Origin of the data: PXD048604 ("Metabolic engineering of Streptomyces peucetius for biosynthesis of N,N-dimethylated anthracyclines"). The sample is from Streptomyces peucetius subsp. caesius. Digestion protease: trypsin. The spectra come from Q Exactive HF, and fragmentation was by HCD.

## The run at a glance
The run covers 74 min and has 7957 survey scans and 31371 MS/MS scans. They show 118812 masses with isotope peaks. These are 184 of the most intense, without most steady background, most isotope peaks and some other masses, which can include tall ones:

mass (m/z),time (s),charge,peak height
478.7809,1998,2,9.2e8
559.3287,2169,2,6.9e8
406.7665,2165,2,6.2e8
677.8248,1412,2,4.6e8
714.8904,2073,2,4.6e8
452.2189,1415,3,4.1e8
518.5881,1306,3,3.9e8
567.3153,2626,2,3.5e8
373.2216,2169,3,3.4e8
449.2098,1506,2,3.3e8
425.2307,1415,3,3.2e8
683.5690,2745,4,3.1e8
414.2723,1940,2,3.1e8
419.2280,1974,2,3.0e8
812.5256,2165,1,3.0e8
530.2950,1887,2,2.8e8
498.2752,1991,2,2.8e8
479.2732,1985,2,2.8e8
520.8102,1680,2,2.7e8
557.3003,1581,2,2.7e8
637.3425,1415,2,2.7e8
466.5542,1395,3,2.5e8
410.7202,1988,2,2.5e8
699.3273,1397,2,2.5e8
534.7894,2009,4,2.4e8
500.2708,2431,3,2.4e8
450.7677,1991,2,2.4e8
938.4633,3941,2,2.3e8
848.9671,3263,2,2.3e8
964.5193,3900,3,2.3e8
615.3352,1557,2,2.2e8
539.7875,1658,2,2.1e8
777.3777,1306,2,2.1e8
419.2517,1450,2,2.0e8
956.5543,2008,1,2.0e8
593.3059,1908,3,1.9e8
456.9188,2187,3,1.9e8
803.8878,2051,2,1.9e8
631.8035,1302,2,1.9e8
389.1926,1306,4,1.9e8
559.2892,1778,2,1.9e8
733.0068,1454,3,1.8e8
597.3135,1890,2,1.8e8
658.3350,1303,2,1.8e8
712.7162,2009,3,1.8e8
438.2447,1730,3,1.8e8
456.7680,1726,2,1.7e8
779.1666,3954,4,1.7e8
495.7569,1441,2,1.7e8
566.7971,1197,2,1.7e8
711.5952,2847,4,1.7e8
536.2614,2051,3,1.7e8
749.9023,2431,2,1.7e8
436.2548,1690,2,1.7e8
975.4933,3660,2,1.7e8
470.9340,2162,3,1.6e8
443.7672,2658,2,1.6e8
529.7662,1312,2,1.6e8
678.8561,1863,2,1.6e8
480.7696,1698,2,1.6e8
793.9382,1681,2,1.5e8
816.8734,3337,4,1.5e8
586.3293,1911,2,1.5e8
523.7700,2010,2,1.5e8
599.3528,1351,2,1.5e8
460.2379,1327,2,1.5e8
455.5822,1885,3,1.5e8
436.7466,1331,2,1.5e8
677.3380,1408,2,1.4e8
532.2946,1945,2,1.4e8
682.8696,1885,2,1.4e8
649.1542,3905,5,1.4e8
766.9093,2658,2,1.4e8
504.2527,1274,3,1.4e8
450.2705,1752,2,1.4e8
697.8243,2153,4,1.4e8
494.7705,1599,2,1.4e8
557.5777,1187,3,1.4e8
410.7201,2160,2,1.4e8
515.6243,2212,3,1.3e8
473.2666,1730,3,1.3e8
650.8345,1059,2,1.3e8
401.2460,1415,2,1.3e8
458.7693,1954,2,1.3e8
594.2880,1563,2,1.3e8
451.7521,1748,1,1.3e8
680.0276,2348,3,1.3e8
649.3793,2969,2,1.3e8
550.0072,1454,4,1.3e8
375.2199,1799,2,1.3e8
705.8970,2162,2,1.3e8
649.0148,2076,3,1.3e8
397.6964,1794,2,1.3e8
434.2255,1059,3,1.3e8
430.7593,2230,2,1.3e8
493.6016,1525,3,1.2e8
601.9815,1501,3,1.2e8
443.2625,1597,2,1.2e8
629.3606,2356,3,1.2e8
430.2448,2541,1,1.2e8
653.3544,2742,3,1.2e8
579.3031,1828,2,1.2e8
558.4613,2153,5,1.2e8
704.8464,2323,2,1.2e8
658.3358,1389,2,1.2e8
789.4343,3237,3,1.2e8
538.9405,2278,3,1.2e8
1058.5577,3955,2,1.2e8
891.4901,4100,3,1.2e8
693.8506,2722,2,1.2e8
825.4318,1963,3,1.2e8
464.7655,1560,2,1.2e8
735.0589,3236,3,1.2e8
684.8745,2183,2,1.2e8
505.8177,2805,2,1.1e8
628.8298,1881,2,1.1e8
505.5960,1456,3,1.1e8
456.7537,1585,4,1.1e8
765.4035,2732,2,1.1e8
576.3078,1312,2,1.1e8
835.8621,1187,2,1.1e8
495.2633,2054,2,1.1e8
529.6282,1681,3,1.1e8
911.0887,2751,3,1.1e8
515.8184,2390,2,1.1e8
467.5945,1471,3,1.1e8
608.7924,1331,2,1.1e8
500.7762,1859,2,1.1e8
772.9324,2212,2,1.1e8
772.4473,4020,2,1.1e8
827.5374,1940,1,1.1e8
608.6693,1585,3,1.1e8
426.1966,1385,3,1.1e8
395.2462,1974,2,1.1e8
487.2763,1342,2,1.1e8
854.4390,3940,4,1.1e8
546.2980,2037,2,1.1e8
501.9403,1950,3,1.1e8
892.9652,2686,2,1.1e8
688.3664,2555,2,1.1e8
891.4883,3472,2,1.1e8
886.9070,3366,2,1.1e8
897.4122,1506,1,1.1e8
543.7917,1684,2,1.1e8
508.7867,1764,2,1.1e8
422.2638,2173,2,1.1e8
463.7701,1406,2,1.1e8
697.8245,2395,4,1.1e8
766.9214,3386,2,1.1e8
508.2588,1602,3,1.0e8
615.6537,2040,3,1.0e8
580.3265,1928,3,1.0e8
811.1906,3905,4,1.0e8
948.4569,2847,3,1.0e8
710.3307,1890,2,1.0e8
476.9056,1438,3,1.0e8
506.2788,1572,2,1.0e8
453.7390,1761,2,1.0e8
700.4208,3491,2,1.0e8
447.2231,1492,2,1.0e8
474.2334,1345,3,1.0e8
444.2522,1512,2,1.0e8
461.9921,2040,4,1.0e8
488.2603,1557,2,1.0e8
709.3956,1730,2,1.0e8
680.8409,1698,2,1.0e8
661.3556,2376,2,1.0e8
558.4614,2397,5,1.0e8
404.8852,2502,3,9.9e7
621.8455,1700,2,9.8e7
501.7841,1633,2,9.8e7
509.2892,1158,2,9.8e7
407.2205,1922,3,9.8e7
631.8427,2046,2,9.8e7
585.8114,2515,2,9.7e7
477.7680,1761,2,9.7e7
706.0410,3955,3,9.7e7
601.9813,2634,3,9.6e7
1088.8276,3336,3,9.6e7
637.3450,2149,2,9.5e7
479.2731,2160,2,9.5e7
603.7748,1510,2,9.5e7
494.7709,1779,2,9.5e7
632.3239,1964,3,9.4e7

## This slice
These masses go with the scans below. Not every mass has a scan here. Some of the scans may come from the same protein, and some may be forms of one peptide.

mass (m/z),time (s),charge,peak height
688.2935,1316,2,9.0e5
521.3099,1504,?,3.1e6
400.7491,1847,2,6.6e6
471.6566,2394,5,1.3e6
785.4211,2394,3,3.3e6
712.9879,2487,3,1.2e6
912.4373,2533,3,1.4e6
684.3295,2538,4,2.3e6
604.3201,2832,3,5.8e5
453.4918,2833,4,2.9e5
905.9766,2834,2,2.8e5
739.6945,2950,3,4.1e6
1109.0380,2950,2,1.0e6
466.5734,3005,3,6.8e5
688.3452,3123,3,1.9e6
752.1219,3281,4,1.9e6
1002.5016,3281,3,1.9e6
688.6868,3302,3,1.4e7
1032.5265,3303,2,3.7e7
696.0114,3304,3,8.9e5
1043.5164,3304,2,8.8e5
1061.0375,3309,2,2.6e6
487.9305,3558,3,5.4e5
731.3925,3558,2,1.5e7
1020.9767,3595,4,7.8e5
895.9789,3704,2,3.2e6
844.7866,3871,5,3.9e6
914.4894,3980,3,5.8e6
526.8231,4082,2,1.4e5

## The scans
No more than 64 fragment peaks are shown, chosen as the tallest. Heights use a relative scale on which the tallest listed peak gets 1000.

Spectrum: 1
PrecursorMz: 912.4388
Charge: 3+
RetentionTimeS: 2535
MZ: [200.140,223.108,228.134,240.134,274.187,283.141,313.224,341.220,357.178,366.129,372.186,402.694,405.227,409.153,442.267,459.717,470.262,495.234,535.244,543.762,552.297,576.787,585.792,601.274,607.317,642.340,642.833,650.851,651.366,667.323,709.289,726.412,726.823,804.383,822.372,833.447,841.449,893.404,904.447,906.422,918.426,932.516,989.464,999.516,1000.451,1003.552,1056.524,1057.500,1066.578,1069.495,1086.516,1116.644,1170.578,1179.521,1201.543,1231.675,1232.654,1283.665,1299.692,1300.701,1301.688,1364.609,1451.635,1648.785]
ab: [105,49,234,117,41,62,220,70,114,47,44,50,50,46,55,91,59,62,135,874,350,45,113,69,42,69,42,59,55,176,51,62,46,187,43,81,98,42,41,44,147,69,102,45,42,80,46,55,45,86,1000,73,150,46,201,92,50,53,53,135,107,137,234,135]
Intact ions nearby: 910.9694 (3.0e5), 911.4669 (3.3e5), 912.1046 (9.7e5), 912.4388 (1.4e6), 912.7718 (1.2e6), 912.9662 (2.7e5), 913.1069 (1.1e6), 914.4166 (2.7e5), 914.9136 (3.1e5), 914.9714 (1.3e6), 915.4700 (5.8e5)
Ranking:
  IGGIEKQDGTGNISYDPANHDFMVR picked at isotope +1: 0.99
Protein: 2-oxoacid:acceptor oxidoreductase subunit alpha (OGH68_21405, A0ABY6I9T6)
Marked peaks: 200.140 is a3, 228.134 is b3, 274.187 is y2, 283.141 is int PAN, 313.224 is a4, 341.220 is b4, 357.178 is int GGIE, 366.129 is int SYD, 372.186 is int KQD, 402.694 is y6^2+, 405.227 is y3, 442.267 is a5, 459.717 is y7^2+, 470.262 is b5, 495.234 is y8^2+, 535.244 is y9-NH3^2+, 543.762 is y9^2+, 552.297 is y4, 576.787 is b12-H2O^2+, 585.792 is b12^2+, 601.274 is y10^2+, 642.340 is b13^2+, 667.323 is y5, 726.412 is b7, 804.383 is y6, 841.449 is b8, 906.422 is p-NH3^3+, 918.426 is y7, 989.464 is y8, 999.516 is b10, 1056.524 is b11, 1069.495 is y9-NH3, 1086.516 is y9, 1170.578 is b12, 1201.543 is y10, 1283.665 is b13, 1364.609 is y11, 1451.635 is y12, 1648.785 is b16

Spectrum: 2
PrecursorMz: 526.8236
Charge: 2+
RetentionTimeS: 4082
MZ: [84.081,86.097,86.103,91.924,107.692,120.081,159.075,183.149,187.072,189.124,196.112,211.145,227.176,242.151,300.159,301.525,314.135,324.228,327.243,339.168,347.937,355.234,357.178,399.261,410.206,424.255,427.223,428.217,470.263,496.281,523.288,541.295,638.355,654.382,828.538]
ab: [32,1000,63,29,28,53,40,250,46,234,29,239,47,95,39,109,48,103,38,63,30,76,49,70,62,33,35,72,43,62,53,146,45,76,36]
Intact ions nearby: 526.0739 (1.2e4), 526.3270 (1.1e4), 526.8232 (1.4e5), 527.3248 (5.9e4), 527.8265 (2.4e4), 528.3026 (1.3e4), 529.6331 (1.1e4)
Ranking:
  ADLGALLPILG: 0.99
Protein: Maleylpyruvate isomerase family mycothiol-dependent enzyme (OGH68_17475, A0ABY6I8S2)
Marked peaks: 86.097 is L/I immonium, 159.075 is a2, 183.149 is int LP-CO, 187.072 is b2, 189.124 is y2, 211.145 is int LP, 227.176 is int LL, 242.151 is int LGA, 300.159 is b3, 324.228 is int LLP, 339.168 is b4-H2O, 355.234 is int LGAL, 357.178 is b4, 399.261 is y4, 410.206 is b5-H2O, 428.217 is b5, 523.288 is b6-H2O, 541.295 is b6, 654.382 is b7

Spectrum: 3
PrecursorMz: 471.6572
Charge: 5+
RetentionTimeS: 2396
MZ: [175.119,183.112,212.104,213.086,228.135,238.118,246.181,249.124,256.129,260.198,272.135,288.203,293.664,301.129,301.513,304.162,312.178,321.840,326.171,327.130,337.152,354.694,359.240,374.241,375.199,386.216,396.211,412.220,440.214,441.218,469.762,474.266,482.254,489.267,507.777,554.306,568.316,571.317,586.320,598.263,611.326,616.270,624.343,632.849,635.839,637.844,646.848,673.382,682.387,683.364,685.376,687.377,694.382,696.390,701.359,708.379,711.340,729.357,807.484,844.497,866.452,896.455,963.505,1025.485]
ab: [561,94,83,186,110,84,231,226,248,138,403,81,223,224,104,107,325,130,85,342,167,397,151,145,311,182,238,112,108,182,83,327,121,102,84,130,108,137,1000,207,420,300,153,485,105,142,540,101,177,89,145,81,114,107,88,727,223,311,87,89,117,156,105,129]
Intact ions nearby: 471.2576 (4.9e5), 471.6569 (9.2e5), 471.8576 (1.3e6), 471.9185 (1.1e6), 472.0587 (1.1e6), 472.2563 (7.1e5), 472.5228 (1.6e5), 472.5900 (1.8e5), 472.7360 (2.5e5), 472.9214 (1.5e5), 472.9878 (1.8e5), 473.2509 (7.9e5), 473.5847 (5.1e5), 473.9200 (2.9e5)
Ranking:
  RDPQTLARPWAVPGTPGLEHR: 0.99
Protein: 2-oxoacid:acceptor oxidoreductase subunit alpha (OGH68_21405, A0ABY6I9T6)
Marked peaks: 175.119 is y1, 213.086 is int DP, 238.118 is int PGT-H2O, 249.124 is b4^2+, 256.129 is int PGT, 272.135 is b2, 312.178 is y2, 321.840 is y9^3+, 354.694 is y6^2+, 396.211 is y7-H2O^2+, 441.218 is y3, 469.762 is b8^2+, 482.254 is y9^2+, 554.306 is y4, 586.320 is y16^3+, 611.326 is y5, 637.844 is b11-H2O^2+, 646.848 is b11^2+, 687.377 is b12-H2O^2+, 696.390 is b12^2+, 708.379 is y6, 866.452 is y8, 963.505 is y9

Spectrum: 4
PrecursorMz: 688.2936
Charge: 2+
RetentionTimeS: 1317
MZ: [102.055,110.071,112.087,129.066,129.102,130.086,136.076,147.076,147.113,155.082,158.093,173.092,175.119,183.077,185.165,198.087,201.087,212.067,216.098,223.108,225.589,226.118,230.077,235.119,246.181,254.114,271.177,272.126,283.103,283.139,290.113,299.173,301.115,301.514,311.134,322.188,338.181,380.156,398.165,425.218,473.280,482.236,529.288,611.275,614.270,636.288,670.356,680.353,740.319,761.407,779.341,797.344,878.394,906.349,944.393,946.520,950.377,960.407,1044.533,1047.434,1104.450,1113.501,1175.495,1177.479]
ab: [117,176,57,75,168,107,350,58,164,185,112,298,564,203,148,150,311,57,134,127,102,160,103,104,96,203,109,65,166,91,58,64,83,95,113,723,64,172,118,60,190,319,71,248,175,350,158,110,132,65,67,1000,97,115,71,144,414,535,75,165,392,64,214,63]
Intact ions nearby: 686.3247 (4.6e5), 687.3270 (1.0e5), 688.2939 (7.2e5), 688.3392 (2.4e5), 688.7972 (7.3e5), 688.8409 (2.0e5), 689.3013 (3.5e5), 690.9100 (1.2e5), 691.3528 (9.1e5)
Ranking:
  EAAGSYGEEGSYR: 0.99
Marked peaks: 102.055 is a1, 112.087 is R-NH3 immonium, 129.066 is int AG, 136.076 is Y immonium, 158.093 is y1-NH3, 173.092 is a2, 175.119 is y1, 183.077 is b2-H2O, 198.087 is int AGS-H2O, 201.087 is b2, 216.098 is int AGS, 254.114 is b3-H2O, 272.126 is b3, 311.134 is b4-H2O, 338.181 is y2, 398.165 is b5-H2O, 425.218 is y3, 482.236 is y4, 611.275 is y5, 740.319 is y6, 779.341 is y7-H2O, 797.344 is y7, 960.407 is y8, 1047.434 is y9, 1104.450 is y10, 1175.495 is y11

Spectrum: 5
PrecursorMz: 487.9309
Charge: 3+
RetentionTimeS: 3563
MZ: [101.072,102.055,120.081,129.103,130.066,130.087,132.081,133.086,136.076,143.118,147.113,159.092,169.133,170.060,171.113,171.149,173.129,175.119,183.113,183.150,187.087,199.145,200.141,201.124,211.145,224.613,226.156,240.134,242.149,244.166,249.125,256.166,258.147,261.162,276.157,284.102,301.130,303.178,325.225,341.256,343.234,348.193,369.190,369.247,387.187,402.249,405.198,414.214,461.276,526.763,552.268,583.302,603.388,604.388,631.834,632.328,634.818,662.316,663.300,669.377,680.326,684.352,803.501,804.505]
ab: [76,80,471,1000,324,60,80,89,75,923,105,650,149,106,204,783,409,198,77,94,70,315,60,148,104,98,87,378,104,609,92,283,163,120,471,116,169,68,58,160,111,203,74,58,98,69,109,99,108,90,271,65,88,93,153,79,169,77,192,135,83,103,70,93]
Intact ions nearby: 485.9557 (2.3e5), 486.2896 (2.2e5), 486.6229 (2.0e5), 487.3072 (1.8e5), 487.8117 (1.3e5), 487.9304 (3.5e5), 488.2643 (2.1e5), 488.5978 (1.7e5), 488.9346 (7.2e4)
Ranking:
  VVGIWNLQFEKE: 0.99
Marked peaks: 101.072 is Q immonium, 102.055 is E immonium, 120.081 is F immonium, 159.092 is W immonium, 171.149 is a2, 199.145 is b2, 256.166 is b3, 258.147 is y2-H2O, 276.157 is y2, 341.256 is a4, 369.247 is b4, 387.187 is y3-H2O, 405.198 is y3, 414.214 is int IWN, 552.268 is y4, 632.328 is y10^2+, 662.316 is y5-H2O, 663.300 is y5-NH3, 669.377 is b6, 680.326 is y5

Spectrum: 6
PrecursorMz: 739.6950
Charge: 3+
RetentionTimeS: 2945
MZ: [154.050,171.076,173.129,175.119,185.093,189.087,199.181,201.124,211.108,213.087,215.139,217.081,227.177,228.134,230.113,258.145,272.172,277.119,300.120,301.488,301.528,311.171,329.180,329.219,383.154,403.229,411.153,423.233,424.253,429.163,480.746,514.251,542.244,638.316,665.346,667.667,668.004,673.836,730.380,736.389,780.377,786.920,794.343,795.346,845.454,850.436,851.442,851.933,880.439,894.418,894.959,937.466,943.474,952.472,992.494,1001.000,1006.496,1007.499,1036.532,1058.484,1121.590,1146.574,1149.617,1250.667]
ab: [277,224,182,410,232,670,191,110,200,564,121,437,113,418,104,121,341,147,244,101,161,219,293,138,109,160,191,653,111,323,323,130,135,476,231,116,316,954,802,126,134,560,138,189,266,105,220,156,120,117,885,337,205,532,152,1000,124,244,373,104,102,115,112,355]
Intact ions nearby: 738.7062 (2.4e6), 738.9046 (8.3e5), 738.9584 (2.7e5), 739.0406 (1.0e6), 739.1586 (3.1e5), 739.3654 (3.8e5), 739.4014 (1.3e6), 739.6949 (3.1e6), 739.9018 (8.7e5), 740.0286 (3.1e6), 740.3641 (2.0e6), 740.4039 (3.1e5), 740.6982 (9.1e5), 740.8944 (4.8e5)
Ranking:
  SEPDSELLASLDDQGRESLR: 0.99
Marked peaks: 173.129 is int SL-CO, 175.119 is y1, 185.093 is int PD-CO, 189.087 is a2, 199.181 is int LL-CO, 201.124 is int SL, 213.087 is int PD, 217.081 is b2, 227.177 is int LL, 300.120 is int PDS, 411.153 is b4-H2O, 423.233 is y7^2+, 429.163 is b4, 480.746 is y8^2+, 542.244 is int PDSEL, 638.316 is y11^2+, 667.667 is y18^3+, 673.836 is y12^2+, 730.380 is y13^2+, 786.920 is y14^2+, 845.454 is y7, 851.442 is y15^2+, 894.959 is y16^2+, 952.472 is y17^2+, 992.494 is y18-NH3^2+, 1001.000 is y18^2+, 1058.484 is y9-NH3
Likely also present: VQTIVSNAFELEK, 2+, precursor 739.40. Ions: 228.134 is b2, 329.180 is b3, 665.346 is y5, 736.389 is y6, 850.436 is y7, 937.466 is y8, 1036.532 is y9, 1149.617 is y10, 1250.667 is y11

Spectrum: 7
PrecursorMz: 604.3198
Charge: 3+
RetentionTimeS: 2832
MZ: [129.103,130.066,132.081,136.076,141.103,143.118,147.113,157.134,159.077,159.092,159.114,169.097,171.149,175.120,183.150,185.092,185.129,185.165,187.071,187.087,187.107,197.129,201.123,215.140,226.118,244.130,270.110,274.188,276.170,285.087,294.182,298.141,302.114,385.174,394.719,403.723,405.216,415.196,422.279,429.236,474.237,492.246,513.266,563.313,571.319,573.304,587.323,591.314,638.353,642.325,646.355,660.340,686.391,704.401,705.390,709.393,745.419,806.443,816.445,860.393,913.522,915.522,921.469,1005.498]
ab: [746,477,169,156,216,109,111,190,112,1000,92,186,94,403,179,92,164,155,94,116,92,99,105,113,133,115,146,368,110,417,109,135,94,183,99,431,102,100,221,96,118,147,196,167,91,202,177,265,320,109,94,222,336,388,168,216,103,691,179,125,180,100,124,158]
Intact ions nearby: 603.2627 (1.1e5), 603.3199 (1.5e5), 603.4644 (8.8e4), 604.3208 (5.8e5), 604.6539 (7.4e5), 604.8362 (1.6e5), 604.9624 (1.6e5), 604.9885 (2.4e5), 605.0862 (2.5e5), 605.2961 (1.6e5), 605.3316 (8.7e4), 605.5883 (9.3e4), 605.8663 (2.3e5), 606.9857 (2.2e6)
Ranking:
  KFESVLWDPATDKFK: 0.99
Marked peaks: 129.103 is y1-H2O, 147.113 is y1, 159.092 is W immonium, 276.170 is b2, 294.182 is y2, 385.174 is int DPAT, 394.719 is y7-H2O^2+, 403.723 is y7^2+, 405.216 is b3, 415.196 is int LWD, 422.279 is y3, 429.236 is int ESVL, 474.237 is b4-H2O, 492.246 is b4, 513.266 is int PATDK, 573.304 is b5-H2O, 591.314 is b5, 638.353 is y5, 660.340 is int PATDKF, 686.391 is b6-H2O, 704.401 is b6, 709.393 is y6, 806.443 is y7, 921.469 is y8, 1005.498 is b8

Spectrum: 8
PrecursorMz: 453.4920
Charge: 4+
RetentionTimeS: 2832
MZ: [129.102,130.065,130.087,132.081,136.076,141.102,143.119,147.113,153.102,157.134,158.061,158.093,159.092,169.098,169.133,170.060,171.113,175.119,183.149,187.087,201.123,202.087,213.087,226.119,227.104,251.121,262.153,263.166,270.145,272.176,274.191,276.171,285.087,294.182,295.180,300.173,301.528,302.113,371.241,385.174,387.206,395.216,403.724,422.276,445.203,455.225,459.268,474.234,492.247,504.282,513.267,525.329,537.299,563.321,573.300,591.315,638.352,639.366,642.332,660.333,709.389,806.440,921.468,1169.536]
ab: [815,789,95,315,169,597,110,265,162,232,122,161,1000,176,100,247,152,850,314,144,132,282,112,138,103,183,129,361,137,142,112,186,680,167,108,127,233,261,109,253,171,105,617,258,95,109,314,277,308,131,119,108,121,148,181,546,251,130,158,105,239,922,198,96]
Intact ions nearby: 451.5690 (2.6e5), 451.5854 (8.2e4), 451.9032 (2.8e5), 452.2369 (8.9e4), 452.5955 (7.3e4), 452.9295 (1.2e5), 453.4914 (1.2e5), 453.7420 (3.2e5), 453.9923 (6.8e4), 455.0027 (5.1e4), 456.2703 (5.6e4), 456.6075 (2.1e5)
The same neutral mass as scan 7, at another charge and at about the same time. Recurring here: that scan's y1, y2, y3, y5, y6, y7, y7^2+ and y8.
Ranking:
  KFESVLWDPATDKFK: 0.99
Marked peaks: 129.102 is y1-H2O, 130.087 is y1-NH3, 147.113 is y1, 159.092 is W immonium, 270.145 is int PAT, 276.171 is b2, 294.182 is y2, 385.174 is int DPAT, 387.206 is b3-H2O, 395.216 is y7-NH3^2+, 403.724 is y7^2+, 422.276 is y3, 474.234 is b4-H2O, 492.247 is b4, 513.267 is int PATDK, 537.299 is y4, 563.321 is a5, 573.300 is b5-H2O, 591.315 is b5, 638.352 is y5, 660.333 is int PATDKF, 709.389 is y6, 806.440 is y7, 921.468 is y8

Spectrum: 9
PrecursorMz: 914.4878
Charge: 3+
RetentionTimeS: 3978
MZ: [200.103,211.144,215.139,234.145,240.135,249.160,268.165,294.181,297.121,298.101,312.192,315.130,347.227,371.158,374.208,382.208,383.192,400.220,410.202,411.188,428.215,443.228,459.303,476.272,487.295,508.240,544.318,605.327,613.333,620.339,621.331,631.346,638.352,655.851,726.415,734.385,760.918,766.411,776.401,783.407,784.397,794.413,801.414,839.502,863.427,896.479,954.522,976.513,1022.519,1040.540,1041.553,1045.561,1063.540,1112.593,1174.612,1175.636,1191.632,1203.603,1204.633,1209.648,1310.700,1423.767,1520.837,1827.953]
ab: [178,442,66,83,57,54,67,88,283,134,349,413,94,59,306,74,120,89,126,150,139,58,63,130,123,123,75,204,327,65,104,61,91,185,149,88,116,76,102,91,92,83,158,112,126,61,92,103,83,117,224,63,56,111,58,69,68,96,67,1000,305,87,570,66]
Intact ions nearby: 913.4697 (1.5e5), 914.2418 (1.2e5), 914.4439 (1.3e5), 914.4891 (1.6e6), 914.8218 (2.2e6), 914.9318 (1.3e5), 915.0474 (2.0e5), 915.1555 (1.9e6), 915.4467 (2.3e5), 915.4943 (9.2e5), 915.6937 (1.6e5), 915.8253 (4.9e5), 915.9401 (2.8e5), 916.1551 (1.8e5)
Ranking:
  QADLPLYLGSYPITPASDILHELSK: 0.99
Protein: 2-oxoacid:acceptor oxidoreductase subunit alpha (OGH68_21405, A0ABY6I9T6)
Marked peaks: 200.103 is b2, 211.144 is int LP, 215.139 is int IT, 234.145 is y2, 294.181 is int PIT-H2O, 297.121 is b3-H2O, 298.101 is b3-NH3, 312.192 is int PIT, 315.130 is b3, 347.227 is y3, 371.158 is int PASD, 374.208 is int PLY, 400.220 is a4, 410.202 is b4-H2O, 411.188 is b4-NH3, 428.215 is b4, 476.272 is y4, 487.295 is int LPLY, 508.240 is b5-NH3, 605.327 is y11^2+, 613.333 is y5, 620.339 is b6-H2O, 621.331 is b6-NH3, 631.346 is int PLYLGS, 638.352 is b6, 655.851 is y12^2+, 726.415 is y6, 760.918 is y14^2+, 783.407 is b7-H2O, 784.397 is b7-NH3, 801.414 is b7, 839.502 is y7, 896.479 is b8-H2O, 954.522 is y8, 1040.540 is b10-H2O, 1041.553 is y9, 1112.593 is y10, 1191.632 is y11-H2O, 1203.603 is b11-H2O, 1209.648 is y11, 1310.700 is y12, 1423.767 is y13, 1520.837 is y14, 1827.953 is y17

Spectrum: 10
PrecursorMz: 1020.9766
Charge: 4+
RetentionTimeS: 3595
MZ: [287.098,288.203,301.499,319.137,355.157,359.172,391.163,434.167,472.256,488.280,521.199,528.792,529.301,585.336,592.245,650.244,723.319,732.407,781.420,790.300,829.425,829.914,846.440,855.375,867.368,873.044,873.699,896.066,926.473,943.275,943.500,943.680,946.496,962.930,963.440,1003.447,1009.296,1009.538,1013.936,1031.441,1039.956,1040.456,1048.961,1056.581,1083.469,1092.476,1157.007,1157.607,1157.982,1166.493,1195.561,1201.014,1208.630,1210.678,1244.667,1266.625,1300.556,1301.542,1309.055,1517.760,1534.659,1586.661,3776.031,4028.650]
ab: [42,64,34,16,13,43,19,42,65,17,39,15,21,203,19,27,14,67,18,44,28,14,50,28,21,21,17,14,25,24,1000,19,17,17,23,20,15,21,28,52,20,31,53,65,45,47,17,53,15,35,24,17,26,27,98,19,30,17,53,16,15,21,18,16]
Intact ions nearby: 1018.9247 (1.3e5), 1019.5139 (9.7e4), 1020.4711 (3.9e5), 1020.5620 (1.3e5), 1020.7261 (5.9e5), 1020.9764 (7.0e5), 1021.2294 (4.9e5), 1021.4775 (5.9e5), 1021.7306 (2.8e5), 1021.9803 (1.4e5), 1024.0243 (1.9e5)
Ranking:
  [+43.0058]-FAGDSGDGM[+15.9949]QLTGDRFTSETASFGNDLSTLPNFPAEIR: 0.35
Protein: 2-oxoacid:acceptor oxidoreductase subunit alpha (OGH68_21405, A0ABY6I9T6), if the peptide is right
Marked peaks: 287.098 is int GND, 288.203 is y2, 319.137 is b3, 359.172 is int PNF, 434.167 is b4, 472.256 is y8^2+, 488.280 is y4, 521.199 is b5, 528.792 is y9^2+, 585.336 is y5, 732.407 is y6, 829.425 is y7-NH3, 846.440 is y7, 926.473 is y8-NH3, 943.500 is y8, 1056.581 is y9, 1244.667 is y11

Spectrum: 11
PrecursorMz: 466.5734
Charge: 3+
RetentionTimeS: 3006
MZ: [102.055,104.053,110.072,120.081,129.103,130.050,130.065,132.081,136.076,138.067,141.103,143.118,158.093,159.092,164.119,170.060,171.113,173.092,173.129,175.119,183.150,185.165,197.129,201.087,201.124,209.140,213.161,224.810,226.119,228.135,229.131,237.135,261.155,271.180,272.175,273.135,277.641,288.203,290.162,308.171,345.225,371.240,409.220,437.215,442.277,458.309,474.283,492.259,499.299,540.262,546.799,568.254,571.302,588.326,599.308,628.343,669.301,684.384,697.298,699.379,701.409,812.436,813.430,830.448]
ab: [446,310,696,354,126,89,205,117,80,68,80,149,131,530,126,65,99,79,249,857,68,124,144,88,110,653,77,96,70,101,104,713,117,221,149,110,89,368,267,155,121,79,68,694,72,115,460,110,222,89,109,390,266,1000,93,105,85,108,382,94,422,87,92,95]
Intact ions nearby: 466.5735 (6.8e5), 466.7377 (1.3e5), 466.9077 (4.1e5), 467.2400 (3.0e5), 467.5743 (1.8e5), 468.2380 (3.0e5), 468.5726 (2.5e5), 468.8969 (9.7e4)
Ranking:
  HVAEMELNWLR: 0.99
Marked peaks: 102.055 is E immonium, 104.053 is M immonium, 110.072 is H immonium, 143.118 is int VA-CO, 158.093 is y1-NH3, 159.092 is W immonium, 171.113 is int VA, 173.092 is int AE-CO, 175.119 is y1, 201.087 is int AE, 209.140 is a2, 228.135 is int LN, 229.131 is y3-NH3^2+, 237.135 is b2, 288.203 is y2, 290.162 is b3-H2O, 308.171 is b3, 409.220 is a4, 437.215 is b4, 474.283 is y3, 540.262 is a5, 568.254 is b5, 571.302 is y4-NH3, 588.326 is y4, 669.301 is a6, 684.384 is y5-NH3, 697.298 is b6, 701.409 is y5, 812.436 is y6-H2O, 813.430 is y6-NH3, 830.448 is y6

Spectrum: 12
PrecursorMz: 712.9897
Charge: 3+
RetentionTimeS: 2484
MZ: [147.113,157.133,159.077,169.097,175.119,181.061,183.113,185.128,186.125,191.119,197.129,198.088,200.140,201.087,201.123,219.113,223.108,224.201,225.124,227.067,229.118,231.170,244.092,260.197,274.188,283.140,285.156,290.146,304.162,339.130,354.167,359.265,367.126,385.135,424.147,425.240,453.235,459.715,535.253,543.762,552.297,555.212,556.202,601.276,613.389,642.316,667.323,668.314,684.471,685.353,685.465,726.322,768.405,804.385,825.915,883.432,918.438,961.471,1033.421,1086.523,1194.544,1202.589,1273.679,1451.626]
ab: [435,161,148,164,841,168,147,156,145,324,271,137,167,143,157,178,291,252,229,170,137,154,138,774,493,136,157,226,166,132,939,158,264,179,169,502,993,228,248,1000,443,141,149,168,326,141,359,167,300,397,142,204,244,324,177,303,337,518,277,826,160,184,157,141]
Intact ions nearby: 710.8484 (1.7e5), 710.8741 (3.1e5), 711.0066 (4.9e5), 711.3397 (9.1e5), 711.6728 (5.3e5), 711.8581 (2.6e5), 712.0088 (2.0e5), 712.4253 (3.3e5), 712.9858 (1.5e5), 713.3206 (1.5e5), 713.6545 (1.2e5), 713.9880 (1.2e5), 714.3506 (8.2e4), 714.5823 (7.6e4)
Ranking:
  QDGTGNISYDPANHDFMVR: 0.99
Protein: 2-oxoacid:acceptor oxidoreductase subunit alpha (OGH68_21405, A0ABY6I9T6)
Marked peaks: 175.119 is y1, 227.067 is b2-NH3, 244.092 is b2, 274.188 is y2, 283.140 is int PAN, 285.156 is int GNI, 385.135 is b4-NH3, 459.715 is y7^2+, 535.253 is y9-NH3^2+, 543.762 is y9^2+, 552.297 is y4, 555.212 is b6-H2O, 556.202 is b6-NH3, 601.276 is y10^2+, 667.323 is y5, 726.322 is y12^2+, 804.385 is y6, 918.438 is y7, 1033.421 is b10-H2O, 1086.523 is y9, 1451.626 is y12

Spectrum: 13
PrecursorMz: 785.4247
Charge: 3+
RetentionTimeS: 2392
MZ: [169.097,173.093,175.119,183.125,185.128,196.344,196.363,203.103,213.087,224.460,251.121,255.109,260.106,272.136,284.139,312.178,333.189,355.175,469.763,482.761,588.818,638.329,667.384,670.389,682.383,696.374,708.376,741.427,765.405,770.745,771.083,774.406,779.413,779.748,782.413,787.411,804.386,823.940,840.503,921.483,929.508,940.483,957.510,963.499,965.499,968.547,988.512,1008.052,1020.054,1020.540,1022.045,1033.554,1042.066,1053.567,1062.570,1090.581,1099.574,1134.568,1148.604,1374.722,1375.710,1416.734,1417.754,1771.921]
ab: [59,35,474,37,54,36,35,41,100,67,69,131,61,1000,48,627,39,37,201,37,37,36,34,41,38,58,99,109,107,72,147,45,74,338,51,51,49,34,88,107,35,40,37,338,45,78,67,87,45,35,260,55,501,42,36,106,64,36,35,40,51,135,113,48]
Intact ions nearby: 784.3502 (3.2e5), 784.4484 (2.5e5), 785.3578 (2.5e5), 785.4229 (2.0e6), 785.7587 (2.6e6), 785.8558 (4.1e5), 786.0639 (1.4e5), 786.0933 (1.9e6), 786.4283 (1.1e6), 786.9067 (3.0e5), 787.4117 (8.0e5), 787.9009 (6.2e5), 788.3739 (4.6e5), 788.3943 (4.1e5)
The same neutral mass as scan 3, at another charge and at about the same time. Recurring here: that scan's b2, b8^2+, b12^2+, y1, y2, y6 and y9.
Ranking:
  RDPQTLARPWAVPGTPGLEHR: 0.99
Protein: 2-oxoacid:acceptor oxidoreductase subunit alpha (OGH68_21405, A0ABY6I9T6)
Marked peaks: 175.119 is y1, 185.128 is int LA, 213.087 is int DP, 255.109 is b2-NH3, 272.136 is b2, 284.139 is int PW, 312.178 is y2, 355.175 is int PWA, 469.763 is b8^2+, 638.329 is b11-NH3^2+, 696.374 is b12^2+, 708.376 is y6, 779.413 is p-H2O^3+, 779.748 is p-NH3^3+, 782.413 is b7, 823.940 is b15^2+, 921.483 is b8-NH3, 929.508 is y17^2+, 957.510 is b18^2+, 963.499 is y9, 1022.045 is b19^2+, 1033.554 is y19-NH3^2+, 1042.066 is y19^2+, 1062.570 is y10, 1090.581 is b20^2+, 1099.574 is y20^2+, 1374.722 is b12-NH3, 1416.734 is y13

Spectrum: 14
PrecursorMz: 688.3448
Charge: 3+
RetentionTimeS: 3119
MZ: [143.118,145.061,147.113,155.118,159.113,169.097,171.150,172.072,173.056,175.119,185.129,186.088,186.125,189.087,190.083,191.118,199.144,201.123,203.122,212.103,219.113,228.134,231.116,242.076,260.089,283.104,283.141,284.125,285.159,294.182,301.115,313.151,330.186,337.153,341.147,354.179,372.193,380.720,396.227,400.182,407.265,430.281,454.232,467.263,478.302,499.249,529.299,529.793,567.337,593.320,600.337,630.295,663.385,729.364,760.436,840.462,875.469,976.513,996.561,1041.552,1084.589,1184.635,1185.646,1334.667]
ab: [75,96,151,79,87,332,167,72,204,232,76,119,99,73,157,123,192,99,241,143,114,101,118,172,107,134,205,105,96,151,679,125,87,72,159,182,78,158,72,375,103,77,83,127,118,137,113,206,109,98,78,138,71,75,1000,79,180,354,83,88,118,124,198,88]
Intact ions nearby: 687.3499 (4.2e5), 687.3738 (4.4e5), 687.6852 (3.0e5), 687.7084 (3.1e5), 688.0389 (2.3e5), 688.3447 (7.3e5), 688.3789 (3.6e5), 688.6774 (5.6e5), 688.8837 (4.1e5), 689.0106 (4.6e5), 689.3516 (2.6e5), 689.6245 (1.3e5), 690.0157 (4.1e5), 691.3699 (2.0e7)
Ranking: unidentified

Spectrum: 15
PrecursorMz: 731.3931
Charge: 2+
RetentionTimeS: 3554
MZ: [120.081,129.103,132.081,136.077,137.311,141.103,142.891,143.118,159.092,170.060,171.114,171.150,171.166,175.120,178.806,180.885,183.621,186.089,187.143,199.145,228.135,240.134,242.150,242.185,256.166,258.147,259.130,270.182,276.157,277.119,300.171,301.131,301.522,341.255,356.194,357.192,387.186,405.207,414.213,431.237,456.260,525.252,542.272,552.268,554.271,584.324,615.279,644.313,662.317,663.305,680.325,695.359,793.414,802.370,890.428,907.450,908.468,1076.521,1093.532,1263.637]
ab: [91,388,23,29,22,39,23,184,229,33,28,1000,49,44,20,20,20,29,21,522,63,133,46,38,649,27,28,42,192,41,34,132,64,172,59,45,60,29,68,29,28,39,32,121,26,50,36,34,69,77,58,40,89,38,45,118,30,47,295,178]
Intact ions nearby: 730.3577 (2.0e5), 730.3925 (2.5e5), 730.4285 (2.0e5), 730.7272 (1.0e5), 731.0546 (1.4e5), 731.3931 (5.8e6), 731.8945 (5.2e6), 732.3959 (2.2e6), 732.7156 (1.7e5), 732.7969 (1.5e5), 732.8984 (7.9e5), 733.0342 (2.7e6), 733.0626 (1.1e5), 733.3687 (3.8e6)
Same neutral mass as scan 5, in a different charge state and at about the same time. Shared peaks include scan 5's b2, b3, y2, y4 and y5.
Ranking:
  VVGIWNLQFEKE: 0.99
Marked peaks: 120.081 is F immonium, 143.118 is int GI-CO, 159.092 is W immonium, 171.114 is int GI, 171.150 is a2, 199.145 is b2, 228.135 is int NL, 242.150 is int LQ, 256.166 is b3, 258.147 is y2-H2O, 259.130 is y2-NH3, 270.182 is int VGI, 276.157 is y2, 277.119 is int FE, 300.171 is int IW, 301.131 is int WN, 356.194 is int NLQ, 357.192 is int GIW, 387.186 is y3-H2O, 414.213 is int IWN, 456.260 is int VGIW, 542.272 is int WNLQ, 552.268 is y4, 662.317 is y5-H2O, 663.305 is y5-NH3, 680.325 is y5, 793.414 is y6, 890.428 is y7-NH3, 907.450 is y7, 1076.521 is y8-NH3, 1093.532 is y8, 1263.637 is y10

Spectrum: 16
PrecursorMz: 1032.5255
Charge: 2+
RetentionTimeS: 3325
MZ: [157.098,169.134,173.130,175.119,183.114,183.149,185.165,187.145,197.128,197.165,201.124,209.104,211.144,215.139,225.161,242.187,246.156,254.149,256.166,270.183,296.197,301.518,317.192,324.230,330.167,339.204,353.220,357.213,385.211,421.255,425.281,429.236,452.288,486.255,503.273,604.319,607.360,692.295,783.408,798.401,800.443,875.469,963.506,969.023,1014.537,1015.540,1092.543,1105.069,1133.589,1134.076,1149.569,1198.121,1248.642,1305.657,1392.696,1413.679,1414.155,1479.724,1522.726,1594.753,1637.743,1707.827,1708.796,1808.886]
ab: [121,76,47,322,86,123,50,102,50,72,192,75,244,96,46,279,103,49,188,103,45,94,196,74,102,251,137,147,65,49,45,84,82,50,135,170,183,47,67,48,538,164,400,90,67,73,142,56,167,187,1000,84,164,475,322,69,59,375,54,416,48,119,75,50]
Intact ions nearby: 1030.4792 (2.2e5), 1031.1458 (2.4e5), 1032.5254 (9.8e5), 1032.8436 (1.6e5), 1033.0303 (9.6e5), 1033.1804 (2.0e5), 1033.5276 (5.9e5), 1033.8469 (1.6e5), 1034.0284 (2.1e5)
Ranking:
  GVVTLDSSGVGEYPVTWAAR: 0.99
Marked peaks: 157.098 is b2, 169.134 is int PV-CO, 173.130 is int VT-CO, 175.119 is y1, 183.114 is int VT-H2O, 187.145 is int TL-CO, 197.128 is int PV, 201.124 is int VT, 215.139 is int TL, 246.156 is y2, 256.166 is b3, 317.192 is y3, 330.167 is int TLD, 339.204 is b4-H2O, 357.213 is b4, 429.236 is int VTLD, 452.288 is b5-H2O, 503.273 is y4, 604.319 is y5, 783.408 is y7-NH3, 798.401 is b9-H2O, 800.443 is y7, 963.506 is y8, 1092.543 is y9, 1149.569 is y10, 1248.642 is y11, 1305.657 is y12, 1392.696 is y13, 1479.724 is y14, 1594.753 is y15, 1707.827 is y16, 1808.886 is y17

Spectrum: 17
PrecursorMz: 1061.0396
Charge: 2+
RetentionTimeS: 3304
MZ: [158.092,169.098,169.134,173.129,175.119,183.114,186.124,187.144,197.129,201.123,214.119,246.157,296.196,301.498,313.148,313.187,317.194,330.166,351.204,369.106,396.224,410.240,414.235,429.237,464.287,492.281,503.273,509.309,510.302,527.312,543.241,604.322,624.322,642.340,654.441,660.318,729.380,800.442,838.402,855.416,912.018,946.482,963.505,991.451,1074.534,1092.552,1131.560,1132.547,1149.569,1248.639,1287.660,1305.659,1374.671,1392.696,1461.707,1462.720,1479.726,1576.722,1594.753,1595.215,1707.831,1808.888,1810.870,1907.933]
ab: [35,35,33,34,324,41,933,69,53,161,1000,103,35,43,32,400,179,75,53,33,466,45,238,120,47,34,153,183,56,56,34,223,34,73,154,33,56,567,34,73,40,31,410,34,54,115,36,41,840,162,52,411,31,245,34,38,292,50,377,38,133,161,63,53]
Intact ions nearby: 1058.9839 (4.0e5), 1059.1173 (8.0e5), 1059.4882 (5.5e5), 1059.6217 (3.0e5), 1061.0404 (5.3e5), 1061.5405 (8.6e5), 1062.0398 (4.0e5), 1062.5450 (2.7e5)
Relative to scan 16, this peptide measures about 57.03 Da heavier. Recurring here: that scan's y10, y11, y12, y13, y14, y15, y16 and y17. Shifted by that mass: that scan's b2 to 214.119, b3 to 313.187, b4 to 414.235.
Ranking:
  [+57.0215]-GVVTLDSSGVGEYPVTWAAR: 0.75
Marked peaks: 158.092 is y1-NH3, 169.134 is int PV-CO, 173.129 is int VT-CO, 175.119 is y1, 183.114 is int VT-H2O, 186.124 is a2, 197.129 is int PV, 201.123 is int VT, 214.119 is b2, 246.157 is y2, 313.187 is b3, 317.194 is y3, 330.166 is int TLD, 396.224 is b4-H2O, 414.235 is b4, 429.237 is int VTLD, 503.273 is y4, 509.309 is b5-H2O, 604.322 is y5, 642.340 is b6, 729.380 is b7, 800.442 is y7, 855.416 is b9-H2O, 946.482 is y8-NH3, 963.505 is y8, 1074.534 is y9-H2O, 1092.552 is y9, 1131.560 is y10-H2O, 1132.547 is y10-NH3, 1149.569 is y10, 1248.639 is y11, 1287.660 is y12-H2O, 1305.659 is y12, 1374.671 is y13-H2O, 1392.696 is y13, 1461.707 is y14-H2O, 1462.720 is y14-H2O 13C, 1479.726 is y14, 1594.753 is y15, 1707.831 is y16, 1808.888 is y17, 1907.933 is y18

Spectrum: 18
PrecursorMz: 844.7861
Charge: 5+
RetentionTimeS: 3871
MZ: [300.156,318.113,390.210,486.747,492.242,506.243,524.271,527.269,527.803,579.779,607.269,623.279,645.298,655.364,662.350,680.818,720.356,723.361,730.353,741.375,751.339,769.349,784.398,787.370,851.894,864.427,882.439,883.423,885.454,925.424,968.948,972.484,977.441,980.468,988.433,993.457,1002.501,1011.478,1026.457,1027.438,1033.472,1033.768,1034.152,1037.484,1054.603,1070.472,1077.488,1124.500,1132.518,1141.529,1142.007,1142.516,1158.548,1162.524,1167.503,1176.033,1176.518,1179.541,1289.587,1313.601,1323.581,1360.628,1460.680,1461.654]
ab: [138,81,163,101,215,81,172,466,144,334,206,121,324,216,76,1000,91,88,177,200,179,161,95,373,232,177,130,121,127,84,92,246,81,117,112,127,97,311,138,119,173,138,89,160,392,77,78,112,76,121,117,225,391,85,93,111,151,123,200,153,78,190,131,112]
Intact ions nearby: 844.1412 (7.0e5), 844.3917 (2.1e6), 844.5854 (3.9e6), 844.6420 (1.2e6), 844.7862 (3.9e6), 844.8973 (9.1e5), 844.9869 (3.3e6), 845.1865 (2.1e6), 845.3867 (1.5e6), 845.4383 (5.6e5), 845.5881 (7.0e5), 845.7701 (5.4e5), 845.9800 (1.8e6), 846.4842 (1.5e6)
Ranking:
  EGYKYGAIEMLDAMAHDGLTDSFENVAMGESTEKHNTR picked at isotope +2: 0.99
Marked peaks: 300.156 is int LDA, 318.113 is int DAM, 390.210 is y3, 486.747 is y8^2+, 506.243 is b9^2+, 527.269 is y4, 579.779 is y10^2+, 623.279 is b5-H2O, 645.298 is y11^2+, 655.364 is y5, 680.818 is y12^2+, 730.353 is y13^2+, 751.339 is b7-H2O, 769.349 is b7, 784.398 is y6, 787.370 is y14^2+, 851.894 is y15^2+, 864.427 is b8-H2O, 882.439 is b8, 885.454 is y7, 925.424 is y16^2+, 968.948 is y17^2+, 972.484 is y8, 988.433 is y27^3+, 993.457 is b9-H2O, 1011.478 is b9, 1026.457 is y18^2+, 1033.472 is b19^2+, 1124.500 is b10-H2O, 1142.516 is b10, 1158.548 is y10, 1176.518 is b22-NH3^2+, 1289.587 is y11, 1360.628 is y12

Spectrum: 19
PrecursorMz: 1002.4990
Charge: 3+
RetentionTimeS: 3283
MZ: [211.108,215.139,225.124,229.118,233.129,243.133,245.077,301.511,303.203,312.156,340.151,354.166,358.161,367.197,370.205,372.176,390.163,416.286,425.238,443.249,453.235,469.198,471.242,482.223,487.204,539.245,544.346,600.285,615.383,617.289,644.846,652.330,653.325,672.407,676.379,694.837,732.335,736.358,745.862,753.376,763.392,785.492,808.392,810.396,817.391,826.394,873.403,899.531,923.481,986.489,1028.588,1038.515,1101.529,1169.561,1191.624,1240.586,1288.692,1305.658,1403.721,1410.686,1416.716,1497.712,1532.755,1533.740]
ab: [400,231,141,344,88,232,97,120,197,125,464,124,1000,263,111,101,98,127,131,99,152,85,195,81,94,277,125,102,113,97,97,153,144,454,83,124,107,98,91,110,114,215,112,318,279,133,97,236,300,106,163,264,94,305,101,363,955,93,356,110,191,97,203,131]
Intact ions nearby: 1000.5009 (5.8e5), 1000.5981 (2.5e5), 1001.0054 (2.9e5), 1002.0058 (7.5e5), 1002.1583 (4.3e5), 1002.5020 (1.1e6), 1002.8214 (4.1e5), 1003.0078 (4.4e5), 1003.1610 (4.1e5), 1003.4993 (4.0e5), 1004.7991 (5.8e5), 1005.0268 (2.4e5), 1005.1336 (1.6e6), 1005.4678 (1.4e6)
Ranking:
  AVLGPTHPHTYMTTSGLAMDLGTLGDYGK picked at isotope +1: 0.90
Marked peaks: 367.197 is y3, 372.176 is int HPH, 453.235 is y9-H2O^2+, 482.223 is y4, 539.245 is y5, 652.330 is y6, 653.325 is b12^2+, 676.379 is b7, 694.837 is b13-H2O^2+, 736.358 is y7-NH3, 753.376 is y7, 810.396 is y8, 817.391 is b16-H2O^2+, 826.394 is b16^2+, 923.481 is y9, 1038.515 is y10, 1169.561 is y11, 1240.586 is y12, 1305.658 is b12, 1410.686 is y14, 1497.712 is y15

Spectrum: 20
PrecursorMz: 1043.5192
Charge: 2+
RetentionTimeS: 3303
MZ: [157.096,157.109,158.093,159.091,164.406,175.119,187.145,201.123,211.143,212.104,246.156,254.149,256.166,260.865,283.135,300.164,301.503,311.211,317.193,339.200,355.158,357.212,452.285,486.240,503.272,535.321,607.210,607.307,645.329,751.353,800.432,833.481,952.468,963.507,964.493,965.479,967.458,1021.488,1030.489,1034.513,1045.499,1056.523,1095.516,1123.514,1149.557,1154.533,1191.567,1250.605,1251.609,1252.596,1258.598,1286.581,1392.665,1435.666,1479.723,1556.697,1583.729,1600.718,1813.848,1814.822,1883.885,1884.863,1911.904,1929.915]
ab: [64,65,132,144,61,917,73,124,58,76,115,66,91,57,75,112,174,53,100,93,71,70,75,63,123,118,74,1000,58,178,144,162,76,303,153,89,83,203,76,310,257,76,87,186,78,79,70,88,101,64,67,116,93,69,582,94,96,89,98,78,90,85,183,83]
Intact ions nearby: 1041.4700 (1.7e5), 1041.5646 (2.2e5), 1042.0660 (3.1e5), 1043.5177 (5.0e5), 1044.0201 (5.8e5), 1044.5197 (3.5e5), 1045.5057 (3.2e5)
Against scan 16, the neutral mass is about 21.99 Da heavier. Shared peaks include scan 16's y1, y2, y3, y4, y7, y8, y10 and y14.
Ranking:
  GVVTLDSSGVGEYPVTWAAR with a sodium ion in place of a proton (+21.982 Da); the site is not settled: 0.90
Marked peaks: 157.096 is b2, 157.109 is y1-H2O, 158.093 is y1-NH3, 159.091 is W immonium, 175.119 is y1, 201.123 is int VT, 246.156 is y2, 256.166 is b3, 300.164 is y3-NH3, 317.193 is y3, 339.200 is b4-H2O, 357.212 is b4, 452.285 is b5-H2O, 486.240 is y4-NH3, 503.272 is y4, 607.307 is b6, 800.432 is y7, 963.507 is y8, 965.479 is y18^2+, 1034.513 is p-H2O^2+, 1123.514 is b12, 1149.557 is y10, 1286.581 is b13, 1392.665 is y13, 1479.723 is y14, 1583.729 is b16, 1813.848 is y17-NH3, 1911.904 is b19, 1929.915 is y18

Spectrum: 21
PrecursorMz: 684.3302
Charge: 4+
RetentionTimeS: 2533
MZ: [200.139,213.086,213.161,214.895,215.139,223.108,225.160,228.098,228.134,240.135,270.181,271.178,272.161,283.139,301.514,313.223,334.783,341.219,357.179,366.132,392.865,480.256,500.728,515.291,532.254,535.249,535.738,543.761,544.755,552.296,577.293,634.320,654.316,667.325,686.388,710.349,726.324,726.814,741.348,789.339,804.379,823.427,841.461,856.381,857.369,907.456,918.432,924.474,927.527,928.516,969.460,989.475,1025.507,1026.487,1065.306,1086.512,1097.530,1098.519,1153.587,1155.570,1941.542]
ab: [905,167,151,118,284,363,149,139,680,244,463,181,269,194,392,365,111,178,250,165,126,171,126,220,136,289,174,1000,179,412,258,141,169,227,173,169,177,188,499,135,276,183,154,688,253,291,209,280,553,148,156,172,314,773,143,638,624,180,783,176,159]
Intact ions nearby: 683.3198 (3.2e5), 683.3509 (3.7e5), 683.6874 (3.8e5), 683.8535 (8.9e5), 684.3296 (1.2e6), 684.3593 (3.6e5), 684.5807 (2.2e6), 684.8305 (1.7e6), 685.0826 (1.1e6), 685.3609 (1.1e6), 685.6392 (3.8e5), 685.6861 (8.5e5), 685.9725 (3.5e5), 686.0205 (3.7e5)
Against scan 12, the neutral mass is about 597.34 Da heavier. Shared peaks include scan 12's y4, y5, y6, y7, y9, y9^2+ and y12^2+.
Ranking:
  IGGIEKQDGTGNISYDPANHDFMVR: 0.90
Protein: 2-oxoacid:acceptor oxidoreductase subunit alpha (OGH68_21405, A0ABY6I9T6)
Marked peaks: 200.139 is a3, 228.134 is b3, 283.139 is int PAN, 313.223 is a4, 341.219 is b4, 357.179 is int GGIE, 366.132 is int SYD, 535.249 is y9-NH3^2+, 543.761 is y9^2+, 552.296 is y4, 667.325 is y5, 726.324 is y12^2+, 804.379 is y6, 823.427 is b8-H2O, 918.432 is y7, 989.475 is y8, 1086.512 is y9

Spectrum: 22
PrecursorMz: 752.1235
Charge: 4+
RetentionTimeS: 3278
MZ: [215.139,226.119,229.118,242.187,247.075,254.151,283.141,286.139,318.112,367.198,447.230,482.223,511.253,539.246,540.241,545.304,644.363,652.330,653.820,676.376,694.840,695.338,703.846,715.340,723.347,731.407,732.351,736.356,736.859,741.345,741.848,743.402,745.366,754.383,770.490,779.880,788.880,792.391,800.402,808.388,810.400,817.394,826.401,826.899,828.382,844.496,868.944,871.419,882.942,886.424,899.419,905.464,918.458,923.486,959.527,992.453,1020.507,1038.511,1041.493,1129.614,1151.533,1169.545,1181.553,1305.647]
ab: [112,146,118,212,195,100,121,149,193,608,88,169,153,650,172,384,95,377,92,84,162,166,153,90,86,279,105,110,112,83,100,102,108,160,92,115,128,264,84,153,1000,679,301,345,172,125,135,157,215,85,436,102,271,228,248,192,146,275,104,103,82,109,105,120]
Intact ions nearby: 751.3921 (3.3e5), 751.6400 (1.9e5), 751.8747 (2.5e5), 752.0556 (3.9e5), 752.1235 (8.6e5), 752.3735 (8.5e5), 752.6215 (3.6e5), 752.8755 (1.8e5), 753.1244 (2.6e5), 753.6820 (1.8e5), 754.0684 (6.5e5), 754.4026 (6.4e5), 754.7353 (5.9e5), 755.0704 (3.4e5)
Ranking:
  AVLGPTHPHTYMTTSGLAMDLGTLGDYGK picked at isotope +1: 0.99
Marked peaks: 215.139 is int TL, 229.118 is int DL, 247.075 is int MD, 286.139 is int DLG, 318.112 is int AMD, 367.198 is y3, 482.223 is y4, 539.246 is y5, 652.330 is y6, 676.376 is b7, 694.840 is b13-H2O^2+, 695.338 is b13-H2O^2+ 13C, 703.846 is b13^2+, 732.351 is b21^3+, 736.356 is y7-NH3, 745.366 is b14-H2O^2+, 788.880 is b15-H2O^2+, 792.391 is y8-H2O, 810.400 is y8, 817.394 is b16-H2O^2+, 826.401 is b16^2+, 826.899 is b16^2+ 13C, 882.942 is b17^2+, 905.464 is y9-H2O, 918.458 is b18^2+, 923.486 is y9, 1020.507 is y10-H2O, 1038.511 is y10, 1041.493 is b20^2+, 1151.533 is y11-H2O, 1169.545 is y11, 1305.647 is b12

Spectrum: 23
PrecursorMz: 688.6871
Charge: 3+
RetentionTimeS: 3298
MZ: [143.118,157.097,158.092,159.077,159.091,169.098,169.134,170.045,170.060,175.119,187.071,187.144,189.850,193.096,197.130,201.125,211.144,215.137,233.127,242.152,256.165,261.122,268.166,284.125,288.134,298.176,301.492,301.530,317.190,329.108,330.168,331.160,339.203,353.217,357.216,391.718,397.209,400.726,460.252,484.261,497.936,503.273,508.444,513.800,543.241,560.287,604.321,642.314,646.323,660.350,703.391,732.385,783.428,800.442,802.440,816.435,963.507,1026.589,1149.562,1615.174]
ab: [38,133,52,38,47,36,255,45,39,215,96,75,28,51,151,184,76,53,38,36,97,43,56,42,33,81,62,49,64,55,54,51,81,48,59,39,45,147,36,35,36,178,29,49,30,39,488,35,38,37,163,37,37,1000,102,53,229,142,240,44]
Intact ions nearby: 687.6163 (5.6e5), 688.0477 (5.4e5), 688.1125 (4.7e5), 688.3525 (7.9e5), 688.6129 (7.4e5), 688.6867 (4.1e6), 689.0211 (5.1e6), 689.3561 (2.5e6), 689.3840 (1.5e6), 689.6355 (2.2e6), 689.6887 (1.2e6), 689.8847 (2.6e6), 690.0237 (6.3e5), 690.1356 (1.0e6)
The same neutral mass as scan 16, in a different charge state and at about the same time. Shared peaks include scan 16's b4, y1, y3, y4, y5, y7, y8 and y10.
Ranking:
  GVVTLDSSGVGEYPVTWAAR: 0.99
Marked peaks: 157.097 is b2, 158.092 is y1-NH3, 159.077 is int GE-CO, 159.091 is W immonium, 169.134 is int PV-CO, 175.119 is y1, 187.071 is int GE, 197.130 is int PV, 201.125 is int VT, 233.127 is int YP-CO, 256.165 is b3, 261.122 is int YP, 288.134 is int TW, 298.176 is int PVT, 317.190 is y3, 330.168 is int TLD, 331.160 is int SSGV, 339.203 is b4-H2O, 357.216 is b4, 391.718 is y7-H2O^2+, 400.726 is y7^2+, 503.273 is y4, 604.321 is y5, 703.391 is y6, 800.442 is y7, 963.507 is y8, 1149.562 is y10

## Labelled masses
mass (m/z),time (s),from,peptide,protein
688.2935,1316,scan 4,EAAGSYGEEGSYR,-
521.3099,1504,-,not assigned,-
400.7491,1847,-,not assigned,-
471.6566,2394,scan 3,RDPQTLARPWAVPGTPGLEHR,2-oxoacid:acceptor oxidoreductase subunit alpha (A0ABY6I9T6)
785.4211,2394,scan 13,RDPQTLARPWAVPGTPGLEHR,2-oxoacid:acceptor oxidoreductase subunit alpha (A0ABY6I9T6)
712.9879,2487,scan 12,QDGTGNISYDPANHDFMVR,2-oxoacid:acceptor oxidoreductase subunit alpha (A0ABY6I9T6)
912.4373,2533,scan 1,IGGIEKQDGTGNISYDPANHDFMVR picked at isotope +1,2-oxoacid:acceptor oxidoreductase subunit alpha (A0ABY6I9T6)
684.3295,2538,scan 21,IGGIEKQDGTGNISYDPANHDFMVR,2-oxoacid:acceptor oxidoreductase subunit alpha (A0ABY6I9T6)
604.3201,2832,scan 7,KFESVLWDPATDKFK,-
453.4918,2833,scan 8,KFESVLWDPATDKFK,-
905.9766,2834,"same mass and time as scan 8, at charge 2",KFESVLWDPATDKFK,-
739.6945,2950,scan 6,SEPDSELLASLDDQGRESLR,-
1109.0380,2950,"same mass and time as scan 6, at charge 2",SEPDSELLASLDDQGRESLR,-
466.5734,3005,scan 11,HVAEMELNWLR,-
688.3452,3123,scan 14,not assigned,-
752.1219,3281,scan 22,AVLGPTHPHTYMTTSGLAMDLGTLGDYGK picked at isotope +1,-
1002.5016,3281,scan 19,AVLGPTHPHTYMTTSGLAMDLGTLGDYGK picked at isotope +1,-
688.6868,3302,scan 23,GVVTLDSSGVGEYPVTWAAR,-
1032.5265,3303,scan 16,GVVTLDSSGVGEYPVTWAAR,-
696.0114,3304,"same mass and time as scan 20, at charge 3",GVVTLDSSGVGEYPVTWAAR + a sodium ion in place of a proton (+21.982 Da) (site open),-
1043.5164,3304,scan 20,"GVVTLDSSGVGEYPVTWAAR and a sodium ion in place of a proton (+21.982 Da), position not fixed by the fragments",-
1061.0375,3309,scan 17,[+57.0215]-GVVTLDSSGVGEYPVTWAAR (uncertain),-
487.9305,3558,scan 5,VVGIWNLQFEKE,-
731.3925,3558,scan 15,VVGIWNLQFEKE,-
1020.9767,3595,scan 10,[+43.0058]-FAGDSGDGM[+15.9949]QLTGDRFTSETASFGNDLSTLPNFPAEIR (only a guess),"2-oxoacid:acceptor oxidoreductase subunit alpha (A0ABY6I9T6), if the peptide is right"
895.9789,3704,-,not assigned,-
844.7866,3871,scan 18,EGYKYGAIEMLDAMAHDGLTDSFENVAMGESTEKHNTR picked at isotope +2,-
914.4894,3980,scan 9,QADLPLYLGSYPITPASDILHELSK,2-oxoacid:acceptor oxidoreductase subunit alpha (A0ABY6I9T6)
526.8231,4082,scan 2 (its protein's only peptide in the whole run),ADLGALLPILG,Maleylpyruvate isomerase family mycothiol-dependent enzyme (A0ABY6I8S2) (rests on one peptide)

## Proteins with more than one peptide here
- Scans 1, 3, 9, 12, 13 and 21: 4 peptides of 2-oxoacid:acceptor oxidoreductase subunit alpha (OGH68_21405, A0ABY6I9T6). These scans cover residues 284-308 and 480-525 of its 648 residues. Scan 10 may belong here too.